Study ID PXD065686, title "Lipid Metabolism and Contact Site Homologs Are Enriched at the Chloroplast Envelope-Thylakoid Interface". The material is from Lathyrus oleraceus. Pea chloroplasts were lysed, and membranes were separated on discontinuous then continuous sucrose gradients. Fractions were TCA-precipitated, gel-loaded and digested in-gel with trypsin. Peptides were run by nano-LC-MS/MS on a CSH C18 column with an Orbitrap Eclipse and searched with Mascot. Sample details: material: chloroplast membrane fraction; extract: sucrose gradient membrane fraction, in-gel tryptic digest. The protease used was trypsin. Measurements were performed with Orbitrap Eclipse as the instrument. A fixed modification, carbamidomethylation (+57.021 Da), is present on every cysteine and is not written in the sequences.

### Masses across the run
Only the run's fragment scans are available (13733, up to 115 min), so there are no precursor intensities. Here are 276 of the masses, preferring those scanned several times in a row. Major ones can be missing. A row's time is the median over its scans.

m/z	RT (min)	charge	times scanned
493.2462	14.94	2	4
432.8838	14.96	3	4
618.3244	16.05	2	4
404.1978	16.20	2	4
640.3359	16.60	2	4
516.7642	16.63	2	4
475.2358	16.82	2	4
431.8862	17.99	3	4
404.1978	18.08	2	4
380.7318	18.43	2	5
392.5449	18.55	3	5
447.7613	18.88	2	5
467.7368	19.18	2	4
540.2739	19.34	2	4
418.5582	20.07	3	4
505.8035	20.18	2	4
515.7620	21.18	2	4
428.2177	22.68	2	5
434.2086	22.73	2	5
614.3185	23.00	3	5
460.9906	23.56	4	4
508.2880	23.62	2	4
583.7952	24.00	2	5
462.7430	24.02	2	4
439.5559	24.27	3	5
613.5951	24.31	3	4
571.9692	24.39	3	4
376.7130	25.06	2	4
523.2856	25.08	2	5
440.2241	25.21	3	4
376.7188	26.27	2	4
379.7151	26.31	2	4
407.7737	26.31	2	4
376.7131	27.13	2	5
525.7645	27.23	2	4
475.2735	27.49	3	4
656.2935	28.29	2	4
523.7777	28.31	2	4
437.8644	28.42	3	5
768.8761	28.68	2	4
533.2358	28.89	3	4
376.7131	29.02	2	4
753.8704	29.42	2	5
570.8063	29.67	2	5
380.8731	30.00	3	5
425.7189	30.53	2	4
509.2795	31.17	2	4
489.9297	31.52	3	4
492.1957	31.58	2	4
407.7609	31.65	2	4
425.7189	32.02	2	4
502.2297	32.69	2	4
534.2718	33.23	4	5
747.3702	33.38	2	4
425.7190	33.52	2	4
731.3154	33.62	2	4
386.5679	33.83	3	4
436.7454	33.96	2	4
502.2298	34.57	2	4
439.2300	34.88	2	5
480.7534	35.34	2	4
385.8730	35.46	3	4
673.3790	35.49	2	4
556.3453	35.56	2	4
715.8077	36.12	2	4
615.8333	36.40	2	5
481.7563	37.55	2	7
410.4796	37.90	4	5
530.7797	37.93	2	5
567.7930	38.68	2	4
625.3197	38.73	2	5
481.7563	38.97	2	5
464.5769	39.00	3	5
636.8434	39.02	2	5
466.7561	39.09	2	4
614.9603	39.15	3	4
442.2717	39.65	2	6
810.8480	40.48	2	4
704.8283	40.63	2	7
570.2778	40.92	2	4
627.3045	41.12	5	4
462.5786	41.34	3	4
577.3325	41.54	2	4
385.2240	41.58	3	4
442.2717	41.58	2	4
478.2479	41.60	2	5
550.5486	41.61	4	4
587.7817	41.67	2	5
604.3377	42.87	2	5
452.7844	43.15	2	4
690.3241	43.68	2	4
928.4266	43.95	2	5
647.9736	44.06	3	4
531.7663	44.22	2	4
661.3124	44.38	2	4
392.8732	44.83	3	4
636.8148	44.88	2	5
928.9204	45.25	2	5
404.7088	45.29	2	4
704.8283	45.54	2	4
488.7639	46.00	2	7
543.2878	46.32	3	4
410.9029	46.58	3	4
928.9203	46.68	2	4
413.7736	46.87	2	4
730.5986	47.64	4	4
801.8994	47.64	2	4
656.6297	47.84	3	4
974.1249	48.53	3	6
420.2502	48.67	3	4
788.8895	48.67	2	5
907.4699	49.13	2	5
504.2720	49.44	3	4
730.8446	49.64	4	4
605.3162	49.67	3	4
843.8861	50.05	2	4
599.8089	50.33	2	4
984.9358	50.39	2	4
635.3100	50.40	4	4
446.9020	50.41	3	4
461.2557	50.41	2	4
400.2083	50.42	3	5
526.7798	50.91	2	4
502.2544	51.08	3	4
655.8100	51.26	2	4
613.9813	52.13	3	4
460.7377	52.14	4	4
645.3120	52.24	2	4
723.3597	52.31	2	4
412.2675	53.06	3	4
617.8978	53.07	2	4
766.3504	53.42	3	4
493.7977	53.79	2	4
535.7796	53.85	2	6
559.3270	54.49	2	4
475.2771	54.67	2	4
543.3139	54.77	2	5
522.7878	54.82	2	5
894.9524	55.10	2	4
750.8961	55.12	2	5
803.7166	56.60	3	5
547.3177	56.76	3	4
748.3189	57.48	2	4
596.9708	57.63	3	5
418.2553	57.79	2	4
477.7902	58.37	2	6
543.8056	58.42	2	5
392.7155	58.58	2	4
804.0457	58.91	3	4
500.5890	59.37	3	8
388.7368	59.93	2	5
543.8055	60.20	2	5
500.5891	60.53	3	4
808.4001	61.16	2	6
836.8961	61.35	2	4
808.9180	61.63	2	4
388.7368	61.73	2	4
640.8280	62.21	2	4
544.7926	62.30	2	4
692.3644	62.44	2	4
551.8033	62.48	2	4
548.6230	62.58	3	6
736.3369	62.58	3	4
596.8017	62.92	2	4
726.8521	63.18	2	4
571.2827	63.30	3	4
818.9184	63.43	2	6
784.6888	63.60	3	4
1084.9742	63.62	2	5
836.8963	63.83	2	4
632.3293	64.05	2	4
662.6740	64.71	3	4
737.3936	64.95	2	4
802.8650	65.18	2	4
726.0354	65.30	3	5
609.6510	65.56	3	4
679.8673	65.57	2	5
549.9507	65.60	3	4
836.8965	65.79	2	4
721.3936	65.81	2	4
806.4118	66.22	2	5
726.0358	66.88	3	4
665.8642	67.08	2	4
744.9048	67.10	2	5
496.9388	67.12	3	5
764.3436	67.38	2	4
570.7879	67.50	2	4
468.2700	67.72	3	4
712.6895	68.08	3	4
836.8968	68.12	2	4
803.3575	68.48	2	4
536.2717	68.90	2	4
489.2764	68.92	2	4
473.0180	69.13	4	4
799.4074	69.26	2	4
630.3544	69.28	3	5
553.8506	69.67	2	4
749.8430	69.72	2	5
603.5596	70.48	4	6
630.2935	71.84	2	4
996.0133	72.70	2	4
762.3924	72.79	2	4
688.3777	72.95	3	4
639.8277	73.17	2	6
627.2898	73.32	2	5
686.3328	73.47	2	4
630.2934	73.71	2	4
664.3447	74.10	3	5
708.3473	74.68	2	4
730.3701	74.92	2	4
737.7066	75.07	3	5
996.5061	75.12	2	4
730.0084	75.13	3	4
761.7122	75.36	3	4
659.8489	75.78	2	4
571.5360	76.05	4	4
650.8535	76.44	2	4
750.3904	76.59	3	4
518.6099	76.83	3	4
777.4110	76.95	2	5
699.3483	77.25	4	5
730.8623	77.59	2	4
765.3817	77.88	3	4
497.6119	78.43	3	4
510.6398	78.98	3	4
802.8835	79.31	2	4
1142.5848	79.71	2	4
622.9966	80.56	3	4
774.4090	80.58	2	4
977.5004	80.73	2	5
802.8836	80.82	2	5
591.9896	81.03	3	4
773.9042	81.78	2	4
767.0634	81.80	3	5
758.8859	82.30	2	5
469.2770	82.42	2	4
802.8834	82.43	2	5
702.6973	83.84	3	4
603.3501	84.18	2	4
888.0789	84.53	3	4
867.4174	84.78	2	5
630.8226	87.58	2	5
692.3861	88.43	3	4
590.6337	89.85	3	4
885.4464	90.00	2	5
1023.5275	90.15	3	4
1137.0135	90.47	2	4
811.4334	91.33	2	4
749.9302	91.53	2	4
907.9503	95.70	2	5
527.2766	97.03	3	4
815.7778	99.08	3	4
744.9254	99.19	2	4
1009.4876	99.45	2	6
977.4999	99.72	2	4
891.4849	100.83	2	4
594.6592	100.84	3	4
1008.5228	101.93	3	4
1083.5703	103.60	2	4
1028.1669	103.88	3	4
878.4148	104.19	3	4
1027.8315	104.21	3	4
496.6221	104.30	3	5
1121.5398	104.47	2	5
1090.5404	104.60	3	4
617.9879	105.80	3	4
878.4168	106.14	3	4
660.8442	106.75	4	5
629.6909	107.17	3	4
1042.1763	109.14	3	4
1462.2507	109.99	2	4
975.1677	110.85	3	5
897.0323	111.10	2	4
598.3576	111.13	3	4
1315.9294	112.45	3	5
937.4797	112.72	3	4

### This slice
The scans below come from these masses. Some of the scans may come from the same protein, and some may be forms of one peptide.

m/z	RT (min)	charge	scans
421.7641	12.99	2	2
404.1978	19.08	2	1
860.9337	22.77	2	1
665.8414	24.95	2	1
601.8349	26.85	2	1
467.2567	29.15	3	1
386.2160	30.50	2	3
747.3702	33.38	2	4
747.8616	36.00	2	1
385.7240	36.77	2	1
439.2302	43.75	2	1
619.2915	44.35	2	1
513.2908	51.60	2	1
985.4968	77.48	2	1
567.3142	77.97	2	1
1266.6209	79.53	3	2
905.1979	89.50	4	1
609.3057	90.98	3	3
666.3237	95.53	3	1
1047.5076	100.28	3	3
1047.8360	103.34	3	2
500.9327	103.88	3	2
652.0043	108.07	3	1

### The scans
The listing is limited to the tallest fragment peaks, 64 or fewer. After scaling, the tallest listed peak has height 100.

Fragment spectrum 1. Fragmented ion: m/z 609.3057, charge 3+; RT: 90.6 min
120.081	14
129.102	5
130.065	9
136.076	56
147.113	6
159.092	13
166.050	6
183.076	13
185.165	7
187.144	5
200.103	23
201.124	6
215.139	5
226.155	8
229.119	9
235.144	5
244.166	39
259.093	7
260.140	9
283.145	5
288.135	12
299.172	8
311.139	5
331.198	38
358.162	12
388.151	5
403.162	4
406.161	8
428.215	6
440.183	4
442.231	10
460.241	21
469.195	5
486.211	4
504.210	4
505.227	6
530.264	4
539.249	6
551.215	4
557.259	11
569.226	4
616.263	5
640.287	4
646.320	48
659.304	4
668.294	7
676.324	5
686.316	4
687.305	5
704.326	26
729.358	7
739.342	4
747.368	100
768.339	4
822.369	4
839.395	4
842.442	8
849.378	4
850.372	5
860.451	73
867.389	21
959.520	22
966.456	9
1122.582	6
First choice: AQVEEFYVITWESPK
Estimated probability: 99%
Not ruled out: none in contention
Matched peaks:
* 147.113 = y1 +K
* 244.166 = y2 +P
* 331.198 = y3 +S
* 460.241 = y4 +E
* 646.320 = y5 +W
* 747.368 = y6 +T
* 860.451 = y7 +I
* 959.520 = y8 +V
* 1122.582 = y9 +Y
* 200.103 = b2 +AQ
* 299.172 = b3 +V
* 428.215 = b4 +E
* 557.259 = b5 +E
* 704.326 = b6 +F
* 867.389 = b7 +Y
* 966.456 = b8 +V
* 129.102 = y1-H2O
* 226.155 = y2-H2O
* 442.231 = y4-H2O
* 729.358 = y6-H2O
* 842.442 = y7-H2O
* 183.076 = b2-NH3
* 539.249 = b5-H2O
* 686.316 = b6-H2O
* 687.305 = b6-NH3
* 849.378 = b7-H2O
* 839.395 = a7
* 187.144 = int(IT-CO)
* 201.124 = int(VE-CO)
* 215.139 = int(IT)
* 229.119 = int(VE)
* 259.093 = int(EE)
* 260.140 = int(TW-CO)
* 283.145 = int(FY-CO)
* 288.135 = int(TW)
* 311.139 = int(FY)
* 358.162 = int(VEE)
* 388.151 = int(EEF-H2O)
* 403.162 = int(WES)
* 406.161 = int(EEF)
* 440.183 = int(EFY)
* 504.210 = int(TWES)
* 505.227 = int(VEEF)
* 530.264 = int(ITWE)
* 569.226 = int(EEFY)
* 120.081 = Imm-F
* 136.076 = Imm-Y
* 159.092 = Imm-W

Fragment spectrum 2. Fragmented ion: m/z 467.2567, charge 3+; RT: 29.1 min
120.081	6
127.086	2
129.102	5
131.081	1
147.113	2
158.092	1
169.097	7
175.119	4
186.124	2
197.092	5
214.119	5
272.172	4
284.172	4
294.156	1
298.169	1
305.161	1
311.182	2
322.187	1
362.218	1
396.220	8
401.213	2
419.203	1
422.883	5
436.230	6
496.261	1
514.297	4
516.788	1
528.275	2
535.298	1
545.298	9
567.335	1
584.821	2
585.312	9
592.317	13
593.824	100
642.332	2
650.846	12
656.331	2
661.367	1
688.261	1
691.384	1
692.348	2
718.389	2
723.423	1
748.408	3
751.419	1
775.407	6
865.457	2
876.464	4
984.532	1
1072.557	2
First choice: VNPGRQGVGVNFR
Estimated probability: 99%
Not ruled out: none in contention
Matched peaks:
* 175.119 = y1 +R
* 322.187 = y2 +F
* 436.230 = y3 +N
* 535.298 = y4 +V
* 592.317 = y5 +G
* 691.384 = y6 +V
* 748.408 = y7 +G
* 876.464 = y8 +Q
* 516.788 = y9^2 +R
* 545.298 = y10^2 +G
* 593.824 = y11^2 +P
* 396.220 = y11^3
* 650.846 = y12^2 +N
* 214.119 = b2 +VN
* 865.457 = b9
* 158.092 = y1-NH3
* 305.161 = y2-NH3
* 419.203 = y3-NH3
* 1072.557 = y10-NH3
* 585.312 = y11-NH3^2
* 642.332 = y12-NH3^2
* 197.092 = b2-NH3
* 692.348 = b7-NH3
* 186.124 = a2
* 311.182 = int(PGR)
* 496.261 = int(PGRQG)
* 120.081 = Imm-F

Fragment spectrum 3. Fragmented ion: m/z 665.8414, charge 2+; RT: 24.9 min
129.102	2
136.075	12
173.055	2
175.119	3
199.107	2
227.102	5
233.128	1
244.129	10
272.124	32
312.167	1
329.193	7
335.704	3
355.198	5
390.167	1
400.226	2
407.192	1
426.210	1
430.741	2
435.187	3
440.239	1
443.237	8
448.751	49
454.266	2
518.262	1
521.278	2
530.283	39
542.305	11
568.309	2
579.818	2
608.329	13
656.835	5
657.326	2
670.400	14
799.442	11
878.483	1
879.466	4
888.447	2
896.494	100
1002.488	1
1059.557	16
First choice: DGVYPEKVNPGR
Estimated probability: 99%
Not ruled out: none in contention
Matched peaks:
* 175.119 = y1 +R
* 329.193 = y3 +PG
* 443.237 = y4 +N
* 542.305 = y5 +V
* 670.400 = y6 +K
* 335.704 = y6^2
* 799.442 = y7 +E
* 400.226 = y7^2
* 896.494 = y8 +P
* 448.751 = y8^2
* 1059.557 = y9 +Y
* 530.283 = y9^2
* 579.818 = y10^2 +V
* 608.329 = y11^2 +G
* 173.055 = b2 +DG
* 272.124 = b3 +V
* 435.187 = b4 +Y
* 888.447 = b8
* 1002.488 = b9 +N
* 312.167 = y3-NH3
* 426.210 = y4-NH3
* 878.483 = y8-H2O
* 879.466 = y8-NH3
* 440.239 = y8-NH3^2
* 521.278 = y9-H2O^2
* 244.129 = a3
* 407.192 = a4
* 656.835 = parent-H2O^2
* 657.326 = parent-NH3^2
* 199.107 = int(PE-CO)
* 227.102 = int(PE)
* 355.198 = int(PEK)
* 390.167 = int(YPE)
* 454.266 = int(PEKV)
* 518.262 = int(YPEK)
* 568.309 = int(PEKVN)
* 136.075 = Imm-Y

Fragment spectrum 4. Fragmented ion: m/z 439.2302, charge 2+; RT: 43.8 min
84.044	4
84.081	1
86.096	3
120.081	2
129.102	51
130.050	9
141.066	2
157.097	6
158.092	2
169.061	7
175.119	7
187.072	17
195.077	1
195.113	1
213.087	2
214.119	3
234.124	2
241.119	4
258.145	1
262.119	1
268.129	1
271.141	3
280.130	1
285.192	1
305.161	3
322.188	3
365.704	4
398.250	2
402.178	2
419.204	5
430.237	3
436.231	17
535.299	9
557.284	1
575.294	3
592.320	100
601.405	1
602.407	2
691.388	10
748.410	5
Against scan 2, the neutral mass is about 522.30 Da lighter. The peaks in common include that scan's y1, y2, y3, y4, y5, y6 and y7.
First choice: Q(deam)GVGVNFR
Estimated probability: 99%
Not ruled out: none in contention
Matched peaks:
* 175.119 = y1 +R
* 322.188 = y2 +F
* 436.231 = y3 +N
* 535.299 = y4 +V
* 592.320 = y5 +G
* 691.388 = y6 +V
* 748.410 = y7 +G
* 187.072 = b2 +Q(deam)G
* 158.092 = y1-NH3
* 305.161 = y2-NH3
* 419.204 = y3-NH3
* 575.294 = y5-NH3
* 169.061 = b2-H2O
* 268.129 = b3-H2O
* 258.145 = a3
* 129.102 = int(GV-CO)
* 157.097 = int(GV)
* 214.119 = int(VN)
* 234.124 = int(NF-CO)
* 262.119 = int(NF)
* 271.141 = int(GVN)
* 120.081 = Imm-F

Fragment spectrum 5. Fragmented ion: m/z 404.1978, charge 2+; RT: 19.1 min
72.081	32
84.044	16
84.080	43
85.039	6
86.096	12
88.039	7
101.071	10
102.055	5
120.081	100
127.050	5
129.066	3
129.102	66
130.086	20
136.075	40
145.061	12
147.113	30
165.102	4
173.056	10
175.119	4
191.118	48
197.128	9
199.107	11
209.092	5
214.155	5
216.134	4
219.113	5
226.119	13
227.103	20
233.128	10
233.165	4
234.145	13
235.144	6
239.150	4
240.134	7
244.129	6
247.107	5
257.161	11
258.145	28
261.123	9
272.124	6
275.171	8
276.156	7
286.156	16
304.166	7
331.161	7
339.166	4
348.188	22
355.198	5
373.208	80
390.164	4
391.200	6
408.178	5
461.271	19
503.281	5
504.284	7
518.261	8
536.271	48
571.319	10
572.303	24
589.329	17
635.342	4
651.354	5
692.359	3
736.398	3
Compared with scan 3, this peptide measures about 523.29 Da lighter. Shared peaks include that scan's b2 and b3. Moved by the same mass: that scan's y6 to 147.113 (y1 here), y7 to 276.156 (y2 here), y8 to 373.208 (y3 here), y9 to 536.271 (y4 here).
First choice: DGVYPEK
Estimated probability: 99%
Not ruled out: none in contention
Matched peaks:
* 147.113 = y1 +K
* 276.156 = y2 +E
* 373.208 = y3 +P
* 536.271 = y4 +Y
* 635.342 = y5 +V
* 692.359 = y6 +G
* 173.056 = b2 +DG
* 272.124 = b3 +V
* 129.102 = y1-H2O
* 130.086 = y1-NH3
* 258.145 = y2-H2O
* 355.198 = y3-H2O
* 518.261 = y4-H2O
* 88.039 = a1
* 145.061 = a2
* 244.129 = a3
* 390.164 = int(YPE)
* 72.081 = Imm-V
* 84.044 = Imm-E-H2O
* 84.080 = Imm-K-NH3
* 102.055 = Imm-E
* 136.075 = Imm-Y

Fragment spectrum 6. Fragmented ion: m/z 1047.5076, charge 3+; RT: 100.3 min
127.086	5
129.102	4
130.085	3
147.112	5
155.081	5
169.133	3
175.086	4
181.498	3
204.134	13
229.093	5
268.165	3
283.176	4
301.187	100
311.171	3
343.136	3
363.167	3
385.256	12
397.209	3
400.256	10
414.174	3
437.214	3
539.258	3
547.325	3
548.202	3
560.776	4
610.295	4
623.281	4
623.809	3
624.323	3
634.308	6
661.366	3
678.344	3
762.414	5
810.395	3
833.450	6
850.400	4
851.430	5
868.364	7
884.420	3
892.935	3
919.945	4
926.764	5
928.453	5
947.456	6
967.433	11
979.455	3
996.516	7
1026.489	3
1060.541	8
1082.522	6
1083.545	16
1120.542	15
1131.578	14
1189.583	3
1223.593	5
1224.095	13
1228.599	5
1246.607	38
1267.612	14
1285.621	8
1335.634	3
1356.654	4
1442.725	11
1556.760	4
First choice: GPLENLADHLSDPVNNNAWSYATNFVPGK
Estimated probability: 99%
Not ruled out: none in contention
Matched peaks:
* 147.112 = y1 +K
* 204.134 = y2 +G
* 301.187 = y3 +P
* 400.256 = y4 +V
* 547.325 = y5 +F
* 661.366 = y6 +N
* 762.414 = y7 +T
* 833.450 = y8 +A
* 996.516 = y9 +Y
* 1083.545 = y10 +S
* 155.081 = b2 +GP
* 268.165 = b3 +L
* 397.209 = b4 +E
* 810.395 = b8
* 947.456 = b9 +H
* 1060.541 = b10 +L
* 129.102 = y1-H2O
* 130.085 = y1-NH3
* 283.176 = y3-H2O
* 678.344 = b7-NH3
* 127.086 = a2
* 229.093 = int(NN)
* 311.171 = int(PVN)
* 343.136 = int(NNN)
* 363.167 = int(TNF)
* 414.174 = int(NNNA)
* 437.214 = int(LADH)
* 539.258 = int(PVNNN)
* 610.295 = int(PVNNNA)

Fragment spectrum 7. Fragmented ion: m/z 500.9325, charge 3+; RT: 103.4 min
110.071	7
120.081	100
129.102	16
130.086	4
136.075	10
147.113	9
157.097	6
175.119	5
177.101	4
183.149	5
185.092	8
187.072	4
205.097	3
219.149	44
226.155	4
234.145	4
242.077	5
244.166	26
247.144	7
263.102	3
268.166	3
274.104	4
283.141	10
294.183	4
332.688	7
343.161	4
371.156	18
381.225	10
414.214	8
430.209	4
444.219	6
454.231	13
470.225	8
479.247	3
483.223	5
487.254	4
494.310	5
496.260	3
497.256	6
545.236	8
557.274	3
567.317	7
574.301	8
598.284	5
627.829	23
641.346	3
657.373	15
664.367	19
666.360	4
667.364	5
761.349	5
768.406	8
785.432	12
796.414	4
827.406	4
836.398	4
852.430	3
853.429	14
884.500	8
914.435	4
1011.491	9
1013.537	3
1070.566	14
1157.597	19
First choice: VFPSGEVQYLHPK
Estimated probability: 99%
Not ruled out: none in contention
Matched peaks:
* 147.113 = y1 +K
* 244.166 = y2 +P
* 381.225 = y3 +H
* 494.310 = y4 +L
* 657.373 = y5 +Y
* 785.432 = y6 +Q
* 884.500 = y7 +V
* 1013.537 = y8 +E
* 1070.566 = y9 +G
* 1157.597 = y10 +S
* 627.829 = y11^2 +P
* 247.144 = b2 +VF
* 129.102 = y1-H2O
* 130.086 = y1-NH3
* 226.155 = y2-H2O
* 768.406 = y6-NH3
* 219.149 = a2
* 157.097 = int(PS-CO)
* 185.092 = int(PS)
* 187.072 = int(GE)
* 274.104 = int(SGE)
* 371.156 = int(PSGE)
* 414.214 = int(YLH)
* 470.225 = int(PSGEV)
* 598.284 = int(PSGEVQ)
* 110.071 = Imm-H
* 120.081 = Imm-F
* 136.075 = Imm-Y

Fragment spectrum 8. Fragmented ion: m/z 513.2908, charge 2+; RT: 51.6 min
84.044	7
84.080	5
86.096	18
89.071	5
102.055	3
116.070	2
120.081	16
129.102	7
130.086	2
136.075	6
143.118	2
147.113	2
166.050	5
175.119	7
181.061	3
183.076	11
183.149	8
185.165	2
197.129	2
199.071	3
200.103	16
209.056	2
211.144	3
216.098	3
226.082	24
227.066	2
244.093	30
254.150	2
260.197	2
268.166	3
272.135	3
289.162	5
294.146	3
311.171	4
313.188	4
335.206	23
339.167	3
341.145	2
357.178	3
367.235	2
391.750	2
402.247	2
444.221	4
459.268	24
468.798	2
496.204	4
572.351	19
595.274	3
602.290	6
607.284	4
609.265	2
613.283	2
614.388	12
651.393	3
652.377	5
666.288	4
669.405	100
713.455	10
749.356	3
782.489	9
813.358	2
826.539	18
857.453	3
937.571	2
First choice: ENLPLGINR
Estimated probability: 99%
Not ruled out: none in contention
Matched peaks:
* 175.119 = y1 +R
* 289.162 = y2 +N
* 402.247 = y3 +I
* 459.268 = y4 +G
* 572.351 = y5 +L
* 669.405 = y6 +P
* 335.206 = y6^2
* 782.489 = y7 +L
* 391.750 = y7^2
* 244.093 = b2 +EN
* 357.178 = b3 +L
* 272.135 = y2-NH3
* 652.377 = y6-NH3
* 226.082 = b2-H2O
* 227.066 = b2-NH3
* 339.167 = b3-H2O
* 102.055 = a1
* 216.098 = a2
* 183.149 = int(LP-CO)
* 211.144 = int(LP)
* 268.166 = int(PLG)
* 84.044 = Imm-E-H2O
* 86.096 = Imm-L/I
Likely co-fragmented peptide: AQLVTPGVLK, 2+, precursor 513.32. Ions: y1 147.113, b2 200.103, y2 260.197, b3 313.188, y6 614.388, y7 713.455, y8 826.539

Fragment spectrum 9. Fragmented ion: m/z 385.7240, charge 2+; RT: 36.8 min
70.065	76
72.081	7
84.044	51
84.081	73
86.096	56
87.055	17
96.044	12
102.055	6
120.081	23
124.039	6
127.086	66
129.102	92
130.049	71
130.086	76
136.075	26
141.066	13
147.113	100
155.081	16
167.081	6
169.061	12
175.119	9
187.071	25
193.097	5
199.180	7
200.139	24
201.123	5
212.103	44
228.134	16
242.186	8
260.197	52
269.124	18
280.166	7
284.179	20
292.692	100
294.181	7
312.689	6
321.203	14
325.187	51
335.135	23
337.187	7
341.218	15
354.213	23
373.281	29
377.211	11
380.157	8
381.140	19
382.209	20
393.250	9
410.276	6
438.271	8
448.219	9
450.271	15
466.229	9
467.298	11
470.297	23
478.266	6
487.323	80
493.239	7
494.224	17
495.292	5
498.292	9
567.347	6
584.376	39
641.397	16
First choice: EGPNLLK
Estimated probability: 99%
Not ruled out: none in contention
Matched peaks:
* 147.113 = y1 +K
* 260.197 = y2 +L
* 373.281 = y3 +L
* 487.323 = y4 +N
* 584.376 = y5 +P
* 292.692 = y5^2
* 641.397 = y6 +G
* 321.203 = y6^2
* 187.071 = b2 +EG
* 129.102 = y1-H2O
* 130.086 = y1-NH3
* 242.186 = y2-H2O
* 470.297 = y4-NH3
* 567.347 = y5-NH3
* 284.179 = y5-NH3^2
* 312.689 = y6-NH3^2
* 169.061 = b2-H2O
* 380.157 = b4-H2O
* 381.140 = b4-NH3
* 493.239 = b5-H2O
* 494.224 = b5-NH3
* 102.055 = a1
* 377.211 = parent-NH3^2
* 127.086 = int(GP-CO)
* 155.081 = int(GP)
* 200.139 = int(NL-CO)
* 212.103 = int(PN)
* 228.134 = int(NL)
* 269.124 = int(GPN)
* 325.187 = int(PNL)
* 341.218 = int(NLL)
* 382.209 = int(GPNL)
* 438.271 = int(PNLL)
* 70.065 = Imm-P
* 84.044 = Imm-E-H2O
* 84.081 = Imm-K-NH3
* 86.096 = Imm-L/I
* 87.055 = Imm-N

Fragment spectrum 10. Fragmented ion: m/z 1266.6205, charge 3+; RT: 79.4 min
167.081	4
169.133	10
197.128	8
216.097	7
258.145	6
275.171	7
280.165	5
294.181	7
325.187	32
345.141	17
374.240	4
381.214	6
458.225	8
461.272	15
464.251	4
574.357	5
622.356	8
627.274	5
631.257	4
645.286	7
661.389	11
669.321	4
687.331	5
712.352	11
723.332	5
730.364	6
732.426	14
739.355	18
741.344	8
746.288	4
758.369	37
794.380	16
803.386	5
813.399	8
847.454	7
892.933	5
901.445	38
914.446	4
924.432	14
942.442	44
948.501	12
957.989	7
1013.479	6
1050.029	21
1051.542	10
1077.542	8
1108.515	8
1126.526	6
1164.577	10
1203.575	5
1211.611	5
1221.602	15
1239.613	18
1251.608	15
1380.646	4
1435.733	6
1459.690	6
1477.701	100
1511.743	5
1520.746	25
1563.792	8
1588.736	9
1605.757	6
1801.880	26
First choice: SQEITQAPPVSTTETEPSLPVQPESSETDASLSVQK
Estimated probability: 99%
Not ruled out: none in contention
Matched peaks:
* 275.171 = y2 +QK
* 374.240 = y3 +V
* 461.272 = y4 +S
* 574.357 = y5 +L
* 661.389 = y6 +S
* 732.426 = y7 +A
* 847.454 = y8 +D
* 948.501 = y9 +T
* 1077.542 = y10 +E
* 1164.577 = y11 +S
* 1251.608 = y12 +S
* 1380.646 = y13 +E
* 1477.701 = y14 +P
* 739.355 = y14^2
* 1605.757 = y15 +Q
* 803.386 = y15^2
* 1801.880 = y17 +PV
* 901.445 = y17^2
* 957.989 = y18^2 +L
* 1050.029 = y20^2 +PS
* 1520.746 = y29^2
* 216.097 = b2 +SQ
* 345.141 = b3 +E
* 458.225 = b4 +I
* 687.331 = b6 +TQ
* 758.369 = b7 +A
* 1051.542 = b10 +PPV
* 1239.613 = b12 +ST
* 258.145 = y2-NH3
* 1459.690 = y14-H2O
* 1588.736 = y15-NH3
* 794.380 = y15-H2O^2
* 892.933 = y17-NH3^2
* 1511.743 = y29-H2O^2
* 669.321 = b6-H2O
* 741.344 = b7-NH3
* 1221.602 = b12-H2O
* 169.133 = int(PV-CO)
* 197.128 = int(PV)
* 294.181 = int(PPV)
* 325.187 = int(PVQ)
* 381.214 = int(PPVS)
* 622.356 = int(PSLPVQ)
* 631.257 = int(PESSET)

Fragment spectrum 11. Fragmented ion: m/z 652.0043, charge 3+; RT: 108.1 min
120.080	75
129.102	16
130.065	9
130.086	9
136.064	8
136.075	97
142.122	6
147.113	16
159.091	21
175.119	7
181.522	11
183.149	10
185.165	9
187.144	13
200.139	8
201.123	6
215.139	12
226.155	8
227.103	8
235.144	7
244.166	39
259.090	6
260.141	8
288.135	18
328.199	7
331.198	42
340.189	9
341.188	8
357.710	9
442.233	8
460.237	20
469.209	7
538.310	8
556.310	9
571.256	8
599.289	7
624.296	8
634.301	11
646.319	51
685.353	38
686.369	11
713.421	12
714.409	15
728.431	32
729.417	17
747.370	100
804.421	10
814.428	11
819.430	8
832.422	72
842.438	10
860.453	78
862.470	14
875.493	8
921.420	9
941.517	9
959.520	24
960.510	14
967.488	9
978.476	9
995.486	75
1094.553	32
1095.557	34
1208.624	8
Against scan 1, the neutral mass is about 128.10 Da heavier. Shared peaks include scan 1's y1, y2, y3, y4, y5, y6, y7 and y8. Shifted by that mass: scan 1's b2 to 328.199 (b3 here), b4 to 556.310 (b5 here), b5 to 685.353 (b6 here), b6 to 832.422 (b7 here), b7 to 995.486 (b8 here).
First choice: KAQVEEFYVITWESPK
Estimated probability: 99%
Not ruled out: none in contention
Matched peaks:
* 147.113 = y1 +K
* 244.166 = y2 +P
* 331.198 = y3 +S
* 460.237 = y4 +E
* 646.319 = y5 +W
* 747.370 = y6 +T
* 860.453 = y7 +I
* 959.520 = y8 +V
* 200.139 = b2 +KA
* 328.199 = b3 +Q
* 556.310 = b5 +VE
* 685.353 = b6 +E
* 832.422 = b7 +F
* 995.486 = b8 +Y
* 1094.553 = b9 +V
* 129.102 = y1-H2O
* 130.086 = y1-NH3
* 226.155 = y2-H2O
* 442.233 = y4-H2O
* 842.438 = y7-H2O
* 941.517 = y8-H2O
* 804.421 = a7
* 967.488 = a8
* 187.144 = int(IT-CO)
* 215.139 = int(IT)
* 259.090 = int(EE)
* 260.141 = int(TW-CO)
* 288.135 = int(TW)
* 120.080 = Imm-F
* 136.075 = Imm-Y
* 159.091 = Imm-W
* 1095.557 = b9 M+1

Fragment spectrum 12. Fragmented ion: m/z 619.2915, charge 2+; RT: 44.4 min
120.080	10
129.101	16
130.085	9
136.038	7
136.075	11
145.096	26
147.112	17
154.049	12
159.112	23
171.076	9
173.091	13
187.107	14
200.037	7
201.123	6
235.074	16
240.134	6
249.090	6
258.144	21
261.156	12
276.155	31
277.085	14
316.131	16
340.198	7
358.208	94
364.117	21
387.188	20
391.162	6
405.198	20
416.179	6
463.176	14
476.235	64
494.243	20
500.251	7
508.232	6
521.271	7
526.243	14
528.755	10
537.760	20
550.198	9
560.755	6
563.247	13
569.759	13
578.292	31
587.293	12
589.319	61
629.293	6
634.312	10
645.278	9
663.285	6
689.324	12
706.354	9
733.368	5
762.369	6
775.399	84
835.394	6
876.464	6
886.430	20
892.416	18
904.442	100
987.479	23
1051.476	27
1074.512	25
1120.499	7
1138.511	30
First choice: VSM(ox)EWLAEEK
Estimated probability: 99%
Not ruled out: none in contention
Matched peaks:
* 147.112 = y1 +K
* 276.155 = y2 +E
* 405.198 = y3 +E
* 476.235 = y4 +A
* 589.319 = y5 +L
* 775.399 = y6 +W
* 904.442 = y7 +E
* 1051.476 = y8 +M(ox)
* 526.243 = y8^2
* 1138.511 = y9 +S
* 569.759 = y9^2
* 187.107 = b2 +VS
* 129.101 = y1-H2O
* 130.085 = y1-NH3
* 258.144 = y2-H2O
* 387.188 = y3-H2O
* 886.430 = y7-H2O
* 987.479 = y8-CH4SO
* 494.243 = y8-CH4SO^2
* 1074.512 = y9-CH4SO
* 1120.499 = y9-H2O
* 537.760 = y9-CH4SO^2
* 560.755 = y9-H2O^2
* 316.131 = b3-H2O
* 159.112 = a2
* 587.293 = parent-CH4SO^2
* 235.074 = int(SM(ox))
* 249.090 = int(M(ox)E-CO)
* 277.085 = int(M(ox)E)
* 364.117 = int(SM(ox)E)
* 500.251 = int(EWLA)
* 550.198 = int(SM(ox)EW)
Likely co-fragmented peptide: TAENFVNSTGEQGYPGGK, 3+, precursor 619.29. Ions: b2 173.091, y3 261.156, y4 358.208, b4 416.179, y5 521.271, b5 563.247, y6 578.292, y7 706.354, y8 835.394, y9 892.416

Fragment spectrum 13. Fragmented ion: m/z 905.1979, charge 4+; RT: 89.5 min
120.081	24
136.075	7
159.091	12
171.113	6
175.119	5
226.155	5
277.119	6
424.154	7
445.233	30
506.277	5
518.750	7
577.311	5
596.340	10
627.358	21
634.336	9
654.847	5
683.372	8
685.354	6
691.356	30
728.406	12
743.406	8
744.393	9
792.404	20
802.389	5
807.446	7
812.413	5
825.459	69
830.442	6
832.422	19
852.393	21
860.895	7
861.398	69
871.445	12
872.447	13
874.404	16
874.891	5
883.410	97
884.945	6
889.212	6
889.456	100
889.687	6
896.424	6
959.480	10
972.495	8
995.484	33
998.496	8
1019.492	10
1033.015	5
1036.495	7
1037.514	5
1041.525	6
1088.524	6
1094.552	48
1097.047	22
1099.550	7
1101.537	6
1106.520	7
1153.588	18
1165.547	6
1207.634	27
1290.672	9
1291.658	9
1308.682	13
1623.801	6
Against scan 11, this peptide measures about 1663.77 Da heavier. The peaks in common include scan 11's b6, b7, b8 and b9.
First choice: KAQVEEFYVITWESPKEQIFEM(ox)PTGGAAIM(ox)R
Estimated probability: 99%
Not ruled out: none in contention
Matched peaks:
* 175.119 = y1 +R
* 506.277 = y4 +AIM(ox)
* 577.311 = y5 +A
* 634.336 = y6 +G
* 691.356 = y7 +G
* 792.404 = y8 +T
* 889.456 = y9 +P
* 445.233 = y9^2
* 1036.495 = y10 +M(ox)
* 518.750 = y10^2
* 1165.547 = y11 +E
* 685.354 = b6
* 832.422 = b7 +F
* 995.484 = b8 +Y
* 1094.552 = b9 +V
* 1207.634 = b10 +I
* 1308.682 = b11 +T
* 654.847 = b11^2
* 1623.801 = b13 +WE
* 812.413 = b13^2
* 1033.015 = b17^2
* 1097.047 = b18^2 +Q
* 1153.588 = b19^2 +I
* 1291.658 = b21^2 +FE
* 1099.550 = b29^3
* 627.358 = y7-CH4SO
* 728.406 = y8-CH4SO
* 825.459 = y9-CH4SO
* 871.445 = y9-H2O
* 972.495 = y10-CH4SO
* 1101.537 = y11-CH4SO
* 1290.672 = b11-H2O
* 959.480 = b16-H2O^2
* 1088.524 = b18-NH3^2
* 226.155 = int(PK)
* 277.119 = int(EF)
* 424.154 = int(FEM(ox))
* 596.340 = int(PKEQI)
* 743.406 = int(PKEQIF)
* 120.081 = Imm-F
* 136.075 = Imm-Y
* 159.091 = Imm-W
* 872.447 = y9-H2O M+1

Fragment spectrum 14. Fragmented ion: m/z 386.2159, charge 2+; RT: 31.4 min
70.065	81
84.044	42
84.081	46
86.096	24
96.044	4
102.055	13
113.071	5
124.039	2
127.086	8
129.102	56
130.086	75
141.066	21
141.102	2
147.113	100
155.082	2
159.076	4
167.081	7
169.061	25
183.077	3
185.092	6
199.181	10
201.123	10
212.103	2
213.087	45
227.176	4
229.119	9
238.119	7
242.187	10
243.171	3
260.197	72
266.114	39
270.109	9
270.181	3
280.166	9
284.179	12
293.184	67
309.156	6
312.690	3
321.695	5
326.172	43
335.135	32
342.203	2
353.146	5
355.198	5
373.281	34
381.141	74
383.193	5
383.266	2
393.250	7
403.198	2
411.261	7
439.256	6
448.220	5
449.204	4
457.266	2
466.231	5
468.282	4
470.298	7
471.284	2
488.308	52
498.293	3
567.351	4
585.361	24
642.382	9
Against scan 9, the neutral mass is about 0.98 Da heavier. Recurring here: scan 9's y1, y2 and y3. Shifted by that mass, divided by the ion's charge: scan 9's y4 to 488.308, y5 to 585.361, y5^2 to 293.184, y6 to 642.382, y6^2 to 321.695.
First choice: EGPN(deam)LLK
Estimated probability: 99%
Not ruled out: none in contention
Matched peaks:
* 147.113 = y1 +K
* 260.197 = y2 +L
* 373.281 = y3 +L
* 488.308 = y4 +N(deam)
* 585.361 = y5 +P
* 293.184 = y5^2
* 642.382 = y6 +G
* 321.695 = y6^2
* 129.102 = y1-H2O
* 130.086 = y1-NH3
* 242.187 = y2-H2O
* 243.171 = y2-NH3
* 470.298 = y4-H2O
* 471.284 = y4-NH3
* 169.061 = b2-H2O
* 266.114 = b3-H2O
* 381.141 = b4-H2O
* 102.055 = a1
* 159.076 = a2
* 127.086 = int(GP-CO)
* 155.082 = int(GP)
* 185.092 = int(PN(deam)-CO)
* 199.181 = int(LL-CO)
* 201.123 = int(N(deam)L-CO)
* 213.087 = int(PN(deam))
* 227.176 = int(LL)
* 229.119 = int(N(deam)L)
* 270.109 = int(GPN(deam))
* 326.172 = int(PN(deam)L)
* 342.203 = int(N(deam)LL)
* 383.193 = int(GPN(deam)L)
* 439.256 = int(PN(deam)LL)
* 70.065 = Imm-P
* 84.044 = Imm-E-H2O
* 84.081 = Imm-K-NH3
* 86.096 = Imm-L/I

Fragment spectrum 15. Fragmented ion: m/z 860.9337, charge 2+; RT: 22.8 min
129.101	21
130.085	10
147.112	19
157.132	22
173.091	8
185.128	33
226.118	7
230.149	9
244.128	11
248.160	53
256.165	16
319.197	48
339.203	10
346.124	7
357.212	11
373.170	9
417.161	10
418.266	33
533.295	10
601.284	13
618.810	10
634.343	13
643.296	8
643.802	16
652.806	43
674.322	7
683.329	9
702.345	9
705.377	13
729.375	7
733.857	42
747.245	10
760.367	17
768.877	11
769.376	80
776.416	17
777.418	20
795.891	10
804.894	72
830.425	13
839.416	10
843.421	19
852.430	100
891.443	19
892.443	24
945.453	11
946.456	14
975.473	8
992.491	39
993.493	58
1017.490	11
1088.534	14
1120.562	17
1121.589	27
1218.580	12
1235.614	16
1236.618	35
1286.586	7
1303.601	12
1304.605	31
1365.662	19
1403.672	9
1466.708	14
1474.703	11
First choice: IAATEDKTDAATDVATK
Estimated probability: 99%
Not ruled out: none in contention
Matched peaks:
* 147.112 = y1 +K
* 248.160 = y2 +T
* 319.197 = y3 +A
* 418.266 = y4 +V
* 533.295 = y5 +D
* 634.343 = y6 +T
* 705.377 = y7 +A
* 776.416 = y8 +A
* 891.443 = y9 +D
* 992.491 = y10 +T
* 1235.614 = y12 +DK
* 768.877 = y15^2 +ATE
* 185.128 = b2 +IA
* 256.165 = b3 +A
* 357.212 = b4 +T
* 601.284 = b6 +ED
* 729.375 = b7 +K
* 830.425 = b8 +T
* 945.453 = b9 +D
* 1303.601 = b13
* 129.101 = y1-H2O
* 130.085 = y1-NH3
* 230.149 = y2-H2O
* 975.473 = y10-NH3
* 1218.580 = y12-NH3
* 674.322 = y13-NH3^2
* 760.367 = y15-NH3^2
* 339.203 = b4-H2O
* 1286.586 = b13-NH3
* 643.296 = b13-H2O^2
* 157.132 = a2
* 852.430 = parent-NH3^2
* 173.091 = int(AT)
* 244.128 = int(DK)
* 346.124 = int(TED)
* 373.170 = int(EDK)
* 417.161 = int(ATED)

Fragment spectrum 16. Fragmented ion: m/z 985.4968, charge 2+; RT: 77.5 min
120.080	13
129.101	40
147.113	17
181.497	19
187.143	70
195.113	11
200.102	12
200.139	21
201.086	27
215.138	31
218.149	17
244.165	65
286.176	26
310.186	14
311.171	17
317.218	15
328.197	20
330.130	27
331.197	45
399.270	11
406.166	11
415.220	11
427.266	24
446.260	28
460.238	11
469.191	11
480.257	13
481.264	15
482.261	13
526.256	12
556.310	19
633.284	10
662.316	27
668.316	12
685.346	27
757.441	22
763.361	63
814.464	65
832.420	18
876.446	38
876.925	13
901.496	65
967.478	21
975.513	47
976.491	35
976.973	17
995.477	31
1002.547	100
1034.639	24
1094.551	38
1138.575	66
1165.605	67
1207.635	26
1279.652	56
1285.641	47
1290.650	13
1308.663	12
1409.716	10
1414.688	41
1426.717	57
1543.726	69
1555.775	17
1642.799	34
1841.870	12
Relative to scan 11, the neutral mass is about 15.99 Da heavier. The peaks in common include that scan's b6, b7, b8, b9, y1, y2, y3 and y4. Shifted by that mass: that scan's y5 to 662.316, y6 to 763.361, y7 to 876.446, y8 to 975.513.
First choice: KAQVEEFYVITW(ox)ESPK
Estimated probability: 90%
Not ruled out: none in contention
Matched peaks:
* 147.113 = y1 +K
* 244.165 = y2 +P
* 331.197 = y3 +S
* 460.238 = y4 +E
* 662.316 = y5 +W(ox)
* 763.361 = y6 +T
* 876.446 = y7 +I
* 975.513 = y8 +V
* 1138.575 = y9 +Y
* 1285.641 = y10 +F
* 1414.688 = y11 +E
* 1543.726 = y12 +E
* 1642.799 = y13 +V
* 200.139 = b2 +KA
* 328.197 = b3 +Q
* 427.266 = b4 +V
* 556.310 = b5 +E
* 685.346 = b6 +E
* 832.420 = b7 +F
* 995.477 = b8 +Y
* 1094.551 = b9 +V
* 1207.635 = b10 +I
* 129.101 = y1-H2O
* 876.925 = y14-H2O^2
* 310.186 = b3-H2O
* 311.171 = b3-NH3
* 399.270 = a4
* 976.491 = parent-H2O^2
* 187.143 = int(IT-CO)
* 200.102 = int(AQ)
* 215.138 = int(IT)
* 120.080 = Imm-F

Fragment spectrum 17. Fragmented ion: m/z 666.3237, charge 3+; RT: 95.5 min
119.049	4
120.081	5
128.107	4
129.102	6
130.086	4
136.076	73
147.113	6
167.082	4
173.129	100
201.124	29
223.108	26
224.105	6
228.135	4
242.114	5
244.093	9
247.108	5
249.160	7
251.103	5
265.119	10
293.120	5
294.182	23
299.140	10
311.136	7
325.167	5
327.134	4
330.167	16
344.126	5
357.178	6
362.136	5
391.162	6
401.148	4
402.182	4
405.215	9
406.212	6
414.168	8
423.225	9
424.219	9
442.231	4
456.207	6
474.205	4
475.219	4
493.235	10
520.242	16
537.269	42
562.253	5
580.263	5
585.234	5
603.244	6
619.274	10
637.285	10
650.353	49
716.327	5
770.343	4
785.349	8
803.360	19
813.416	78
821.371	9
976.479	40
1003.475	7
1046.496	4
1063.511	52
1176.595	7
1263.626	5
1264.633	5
First choice: TVEYSGPSLSYYINEFK
Estimated probability: 99%
Not ruled out: none in contention
Matched peaks:
* 147.113 = y1 +K
* 294.182 = y2 +F
* 423.225 = y3 +E
* 537.269 = y4 +N
* 650.353 = y5 +I
* 813.416 = y6 +Y
* 976.479 = y7 +Y
* 1063.511 = y8 +S
* 1176.595 = y9 +L
* 1263.626 = y10 +S
* 201.124 = b2 +TV
* 330.167 = b3 +E
* 493.235 = b4 +Y
* 580.263 = b5 +S
* 637.285 = b6 +G
* 821.371 = b8 +PS
* 129.102 = y1-H2O
* 130.086 = y1-NH3
* 405.215 = y3-H2O
* 520.242 = y4-NH3
* 475.219 = b4-H2O
* 562.253 = b5-H2O
* 619.274 = b6-H2O
* 716.327 = b7-H2O
* 803.360 = b8-H2O
* 1003.475 = b10-H2O
* 173.129 = a2
* 223.108 = int(YS-CO)
* 224.105 = int(SGP-H2O)
* 228.135 = int(IN)
* 242.114 = int(SGP)
* 244.093 = int(NE)
* 251.103 = int(YS)
* 299.140 = int(YY-CO)
* 327.134 = int(YY)
* 357.178 = int(INE)
* 391.162 = int(NEF)
* 414.168 = int(SYY)
* 120.081 = Imm-F
* 136.076 = Imm-Y
* 1264.633 = y10 M+1

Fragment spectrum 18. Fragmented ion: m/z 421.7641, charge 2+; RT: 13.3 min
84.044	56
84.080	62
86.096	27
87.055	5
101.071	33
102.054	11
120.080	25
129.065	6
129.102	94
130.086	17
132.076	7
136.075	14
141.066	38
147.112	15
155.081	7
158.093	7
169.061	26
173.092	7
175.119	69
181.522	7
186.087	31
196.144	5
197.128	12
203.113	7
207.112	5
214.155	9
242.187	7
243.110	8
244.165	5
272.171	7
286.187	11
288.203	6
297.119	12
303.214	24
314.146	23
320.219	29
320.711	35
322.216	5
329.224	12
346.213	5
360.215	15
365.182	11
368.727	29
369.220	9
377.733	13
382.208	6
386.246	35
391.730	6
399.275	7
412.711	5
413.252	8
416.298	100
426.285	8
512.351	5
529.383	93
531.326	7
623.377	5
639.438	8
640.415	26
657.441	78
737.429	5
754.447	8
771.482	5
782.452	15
First choice: ANQILKR
Estimated probability: 99%
Not ruled out: none in contention
Matched peaks:
* 175.119 = y1 +R
* 303.214 = y2 +K
* 416.298 = y3 +L
* 529.383 = y4 +I
* 657.441 = y5 +Q
* 329.224 = y5^2
* 771.482 = y6 +N
* 386.246 = y6^2
* 186.087 = b2 +AN
* 314.146 = b3 +Q
* 286.187 = y2-NH3
* 399.275 = y3-NH3
* 512.351 = y4-NH3
* 640.415 = y5-NH3
* 320.711 = y5-NH3^2
* 377.733 = y6-NH3^2
* 169.061 = b2-NH3
* 297.119 = b3-NH3
* 158.093 = a2
* 413.252 = parent-NH3^2
* 242.187 = int(LK)
* 243.110 = int(NQ)
* 84.044 = Imm-Q-NH3
* 84.080 = Imm-K-NH3
* 86.096 = Imm-L/I
* 87.055 = Imm-N
* 101.071 = Imm-Q

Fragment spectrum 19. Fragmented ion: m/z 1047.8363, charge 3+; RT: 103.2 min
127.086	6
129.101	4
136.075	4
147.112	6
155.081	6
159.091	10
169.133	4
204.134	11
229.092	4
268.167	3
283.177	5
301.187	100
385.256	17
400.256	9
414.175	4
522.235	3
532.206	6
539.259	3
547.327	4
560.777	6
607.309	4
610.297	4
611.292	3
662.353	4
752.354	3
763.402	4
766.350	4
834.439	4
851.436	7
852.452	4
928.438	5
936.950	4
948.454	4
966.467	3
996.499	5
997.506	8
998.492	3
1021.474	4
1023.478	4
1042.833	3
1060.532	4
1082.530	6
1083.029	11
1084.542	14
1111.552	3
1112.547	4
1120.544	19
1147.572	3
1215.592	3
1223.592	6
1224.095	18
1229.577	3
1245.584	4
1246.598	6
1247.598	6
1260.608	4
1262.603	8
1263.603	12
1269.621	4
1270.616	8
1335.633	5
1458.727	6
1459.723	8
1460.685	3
Compared with scan 6, this peptide measures about 0.99 Da heavier. The peaks in common include that scan's b2, b3, b10, y1, y2, y3, y4 and y5. Moved by the same mass: that scan's y6 to 662.353, y7 to 763.402, y8 to 834.439, y9 to 997.506, y10 to 1084.542.
First choice: GPLENLADHLSDPVNNNAWSYATN(deam)FVPGK
Estimated probability: 99%
Not ruled out: none in contention
Matched peaks:
* 147.112 = y1 +K
* 204.134 = y2 +G
* 301.187 = y3 +P
* 400.256 = y4 +V
* 547.327 = y5 +F
* 662.353 = y6 +N(deam)
* 763.402 = y7 +T
* 834.439 = y8 +A
* 997.506 = y9 +Y
* 1084.542 = y10 +S
* 1270.616 = y11 +W
* 155.081 = b2 +GP
* 268.167 = b3 +L
* 1060.532 = b10
* 1147.572 = b11 +S
* 1262.603 = b12 +D
* 1458.727 = b14 +PV
* 129.101 = y1-H2O
* 283.177 = y3-H2O
* 607.309 = b6-NH3
* 1245.584 = b12-NH3
* 1460.685 = b27-H2O^2
* 127.086 = a2
* 229.092 = int(NN)
* 414.175 = int(NNNA)
* 539.259 = int(PVNNN)
* 610.297 = int(PVNNNA)
* 136.075 = Imm-Y
* 159.091 = Imm-W
* 1263.603 = b12 M+1
* 1459.723 = b14 M+1

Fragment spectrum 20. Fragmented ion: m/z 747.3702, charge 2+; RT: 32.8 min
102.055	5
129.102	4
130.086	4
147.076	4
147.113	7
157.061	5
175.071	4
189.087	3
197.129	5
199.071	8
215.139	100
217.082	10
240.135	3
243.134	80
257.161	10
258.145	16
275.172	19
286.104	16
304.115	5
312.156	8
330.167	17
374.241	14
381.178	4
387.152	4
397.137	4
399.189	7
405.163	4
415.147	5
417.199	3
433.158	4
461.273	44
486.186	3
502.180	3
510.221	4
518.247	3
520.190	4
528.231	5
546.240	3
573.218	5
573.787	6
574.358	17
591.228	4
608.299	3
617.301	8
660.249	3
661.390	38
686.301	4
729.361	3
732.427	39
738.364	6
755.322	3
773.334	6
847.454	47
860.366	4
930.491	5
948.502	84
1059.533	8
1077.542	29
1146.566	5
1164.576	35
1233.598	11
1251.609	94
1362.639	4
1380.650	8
First choice: LESSETDASLSVQK
Estimated probability: 99%
Not ruled out: none in contention
Matched peaks:
* 147.113 = y1 +K
* 275.172 = y2 +Q
* 374.241 = y3 +V
* 461.273 = y4 +S
* 574.358 = y5 +L
* 661.390 = y6 +S
* 732.427 = y7 +A
* 847.454 = y8 +D
* 948.502 = y9 +T
* 1077.542 = y10 +E
* 1164.576 = y11 +S
* 1251.609 = y12 +S
* 1380.650 = y13 +E
* 243.134 = b2 +LE
* 330.167 = b3 +S
* 417.199 = b4 +S
* 546.240 = b5 +E
* 129.102 = y1-H2O
* 130.086 = y1-NH3
* 257.161 = y2-H2O
* 258.145 = y2-NH3
* 930.491 = y9-H2O
* 1059.533 = y10-H2O
* 1146.566 = y11-H2O
* 573.787 = y11-H2O^2
* 1233.598 = y12-H2O
* 617.301 = y12-H2O^2
* 1362.639 = y13-H2O
* 312.156 = b3-H2O
* 399.189 = b4-H2O
* 528.231 = b5-H2O
* 215.139 = a2
* 518.247 = a5
* 738.364 = parent-H2O^2
* 147.076 = int(SS-CO)
* 157.061 = int(SS-H2O)
* 175.071 = int(SS)
* 189.087 = int(ES-CO)
* 199.071 = int(ES-H2O)
* 217.082 = int(ES)
* 286.104 = int(ESS-H2O)
* 304.115 = int(ESS)
* 405.163 = int(SSET)
* 433.158 = int(ESSE)
* 102.055 = Imm-E

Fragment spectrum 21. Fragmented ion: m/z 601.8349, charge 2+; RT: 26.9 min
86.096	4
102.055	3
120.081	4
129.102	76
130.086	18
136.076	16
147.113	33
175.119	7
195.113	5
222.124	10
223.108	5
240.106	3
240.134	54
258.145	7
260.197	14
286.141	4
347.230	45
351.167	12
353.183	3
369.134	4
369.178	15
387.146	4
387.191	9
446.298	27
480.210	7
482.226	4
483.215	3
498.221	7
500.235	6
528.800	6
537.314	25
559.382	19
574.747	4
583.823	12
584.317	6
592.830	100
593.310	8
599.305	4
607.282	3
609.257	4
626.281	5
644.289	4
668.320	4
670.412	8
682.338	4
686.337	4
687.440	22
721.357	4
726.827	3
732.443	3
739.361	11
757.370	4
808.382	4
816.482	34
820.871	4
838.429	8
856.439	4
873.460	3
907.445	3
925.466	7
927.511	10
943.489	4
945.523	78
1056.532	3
First choice: KEEVAGEISIK
Estimated probability: 25%
Not ruled out: KEVEAGEISIK (25%)
These differ by one swap of neighbours.
Matched peaks for the first candidate:
* 147.113 = y1 +K
* 260.197 = y2 +I
* 347.230 = y3 +S
* 816.482 = y8
* 945.523 = y9 +E
* 258.145 = b2 +KE
* 387.191 = b3 +E
* 856.439 = b8
* 129.102 = y1-H2O
* 130.086 = y1-NH3
* 927.511 = y9-H2O
* 240.134 = b2-H2O
* 369.178 = b3-H2O
* 838.429 = b8-H2O
* 925.466 = b9-H2O
* 592.830 = parent-H2O^2
* 86.096 = Imm-L/I
* 102.055 = Imm-E

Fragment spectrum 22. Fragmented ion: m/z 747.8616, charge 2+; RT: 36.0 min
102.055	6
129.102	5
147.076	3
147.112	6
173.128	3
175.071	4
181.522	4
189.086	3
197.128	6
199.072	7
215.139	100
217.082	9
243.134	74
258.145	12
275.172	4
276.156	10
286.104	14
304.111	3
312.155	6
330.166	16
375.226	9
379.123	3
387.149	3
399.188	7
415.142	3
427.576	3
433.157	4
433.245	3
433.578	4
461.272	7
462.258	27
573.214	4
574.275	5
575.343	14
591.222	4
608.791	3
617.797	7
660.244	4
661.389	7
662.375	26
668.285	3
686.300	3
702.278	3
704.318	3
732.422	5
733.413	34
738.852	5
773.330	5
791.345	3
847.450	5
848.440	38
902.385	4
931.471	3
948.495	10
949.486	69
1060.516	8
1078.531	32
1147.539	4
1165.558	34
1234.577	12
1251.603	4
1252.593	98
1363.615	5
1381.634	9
Against scan 20, this peptide measures about 0.98 Da heavier. Recurring here: that scan's b2, b3 and y1. Moved by the same mass: scan 20's y2 to 276.156, y3 to 375.226, y4 to 462.258, y5 to 575.343, y6 to 662.375.
First choice: LESSETDASLSVQ(deam)K
Estimated probability: 98%
Not ruled out: none in contention
Matched peaks:
* 147.112 = y1 +K
* 276.156 = y2 +Q(deam)
* 375.226 = y3 +V
* 462.258 = y4 +S
* 575.343 = y5 +L
* 662.375 = y6 +S
* 733.413 = y7 +A
* 848.440 = y8 +D
* 949.486 = y9 +T
* 1078.531 = y10 +E
* 1165.558 = y11 +S
* 1252.593 = y12 +S
* 1381.634 = y13 +E
* 243.134 = b2 +LE
* 330.166 = b3 +S
* 129.102 = y1-H2O
* 258.145 = y2-H2O
* 931.471 = y9-H2O
* 1060.516 = y10-H2O
* 1147.539 = y11-H2O
* 574.275 = y11-H2O^2
* 1234.577 = y12-H2O
* 617.797 = y12-H2O^2
* 1363.615 = y13-H2O
* 312.155 = b3-H2O
* 399.188 = b4-H2O
* 902.385 = b9-H2O
* 215.139 = a2
* 738.852 = parent-H2O^2
* 147.076 = int(SS-CO)
* 175.071 = int(SS)
* 189.086 = int(ES-CO)
* 199.072 = int(ES-H2O)
* 217.082 = int(ES)
* 433.157 = int(ESSE)
* 102.055 = Imm-E

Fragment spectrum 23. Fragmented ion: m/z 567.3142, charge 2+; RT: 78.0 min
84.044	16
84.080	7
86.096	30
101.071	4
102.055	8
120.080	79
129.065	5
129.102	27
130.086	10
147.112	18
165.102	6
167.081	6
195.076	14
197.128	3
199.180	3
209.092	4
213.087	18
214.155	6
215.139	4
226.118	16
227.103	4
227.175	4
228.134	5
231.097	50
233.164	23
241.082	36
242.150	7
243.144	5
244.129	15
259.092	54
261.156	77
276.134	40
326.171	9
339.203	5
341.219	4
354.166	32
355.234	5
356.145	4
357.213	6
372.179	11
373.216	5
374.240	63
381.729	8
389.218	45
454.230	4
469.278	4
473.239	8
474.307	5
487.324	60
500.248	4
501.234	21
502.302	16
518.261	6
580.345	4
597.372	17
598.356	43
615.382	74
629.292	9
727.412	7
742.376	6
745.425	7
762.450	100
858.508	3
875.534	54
First choice: EQ(deam)LLQFLGGK
Estimated probability: 95%
Not ruled out: none in contention
Matched peaks:
* 147.112 = y1 +K
* 261.156 = y3 +GG
* 374.240 = y4 +L
* 762.450 = y7 +LQF
* 381.729 = y7^2
* 875.534 = y8 +L
* 259.092 = b2 +EQ(deam)
* 372.179 = b3 +L
* 129.102 = y1-H2O
* 130.086 = y1-NH3
* 243.144 = y3-H2O
* 244.129 = y3-NH3
* 357.213 = y4-NH3
* 745.425 = y7-NH3
* 373.216 = y7-NH3^2
* 858.508 = y8-NH3
* 241.082 = b2-H2O
* 354.166 = b3-H2O
* 742.376 = b6-H2O
* 102.055 = a1
* 231.097 = a2
* 199.180 = int(LL-CO)
* 214.155 = int(LQ-CO)
* 227.175 = int(LL)
* 228.134 = int(LGG)
* 242.150 = int(LQ)
* 276.134 = int(QF)
* 355.234 = int(LLQ)
* 389.218 = int(LQF)
* 502.302 = int(LLQF)
* 84.044 = Imm-E-H2O
* 84.080 = Imm-K-NH3
* 86.096 = Imm-L/I
* 101.071 = Imm-Q
* 120.080 = Imm-F

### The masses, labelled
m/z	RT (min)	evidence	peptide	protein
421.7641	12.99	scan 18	ANQILKR	rpl22
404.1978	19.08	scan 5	DGVYPEK	Photosystem I reaction center subunit II, chloroplastic (A0A9D4XR09)
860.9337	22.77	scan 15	IAATEDKTDAATDVATK	Photosystem I reaction center subunit II, chloroplastic (A0A9D4XR09)
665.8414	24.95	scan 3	DGVYPEKVNPGR	Photosystem I reaction center subunit II, chloroplastic (A0A9D4XR09)
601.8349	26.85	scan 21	KEEVAGEISIK (only a guess)	-
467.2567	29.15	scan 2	VNPGRQGVGVNFR	Photosystem I reaction center subunit II, chloroplastic (A0A9D4XR09)
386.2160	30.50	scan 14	EGPN(deam)LLK	Photosystem I reaction center subunit II, chloroplastic (A0A9D4XR09)
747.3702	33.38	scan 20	LESSETDASLSVQK	Uncharacterized protein (A0A9D4WYN2)
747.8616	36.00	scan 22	LESSETDASLSVQ(deam)K	Uncharacterized protein (A0A9D4WYN2)
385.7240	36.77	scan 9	EGPNLLK	Photosystem I reaction center subunit II, chloroplastic (A0A9D4XR09)
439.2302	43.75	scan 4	Q(deam)GVGVNFR	Photosystem I reaction center subunit II, chloroplastic (A0A9D4XR09)
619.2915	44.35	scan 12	VSM(ox)EWLAEEK	Uncharacterized protein (A0A9D4WYN2)
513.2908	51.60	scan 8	ENLPLGINR	Vitamin K epoxide reductase domain-containing protein (A0A9D4YFM1)
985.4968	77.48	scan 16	KAQVEEFYVITW(ox)ESPK	Photosystem I reaction center subunit II, chloroplastic (A0A9D4XR09)
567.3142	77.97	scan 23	EQ(deam)LLQFLGGK	Kinesin motor domain-containing protein (A0A9D4VMU6)
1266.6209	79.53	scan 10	SQEITQAPPVSTTETEPSLPVQPESSETDASLSVQK	Uncharacterized protein (A0A9D4WYN2)
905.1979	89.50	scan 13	KAQVEEFYVITWESPKEQIFEM(ox)PTGGAAIM(ox)R	Photosystem I reaction center subunit II, chloroplastic (A0A9D4XR09)
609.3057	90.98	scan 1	AQVEEFYVITWESPK	Photosystem I reaction center subunit II, chloroplastic (A0A9D4XR09)
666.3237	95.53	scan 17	TVEYSGPSLSYYINEFK	Uncharacterized protein (A0A9D4WYN2)
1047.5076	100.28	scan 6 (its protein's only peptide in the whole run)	GPLENLADHLSDPVNNNAWSYATNFVPGK	CAB8 (rests on one peptide)
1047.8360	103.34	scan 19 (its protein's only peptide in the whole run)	GPLENLADHLSDPVNNNAWSYATN(deam)FVPGK	CAB8 (rests on one peptide)
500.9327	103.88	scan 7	VFPSGEVQYLHPK	Photosystem I reaction center subunit II, chloroplastic (A0A9D4XR09)
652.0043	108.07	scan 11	KAQVEEFYVITWESPK	Photosystem I reaction center subunit II, chloroplastic (A0A9D4XR09)

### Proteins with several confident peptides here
- Scans 1, 2, 3, 4, 5, 7, 9, 11, 13, 14, 15 and 16: 10 peptides of Photosystem I reaction center subunit II, chloroplastic (KIW84_046436, A0A9D4XR09). These scans cover residues 43-59, 89-126 and 153-185 of its 220 residues.
- Scans 10, 12, 17, 20 and 22: 4 peptides of Uncharacterized protein (KIW84_056192, A0A9D4WYN2). These scans cover residues 61-70 and 160-226 of its 326 residues.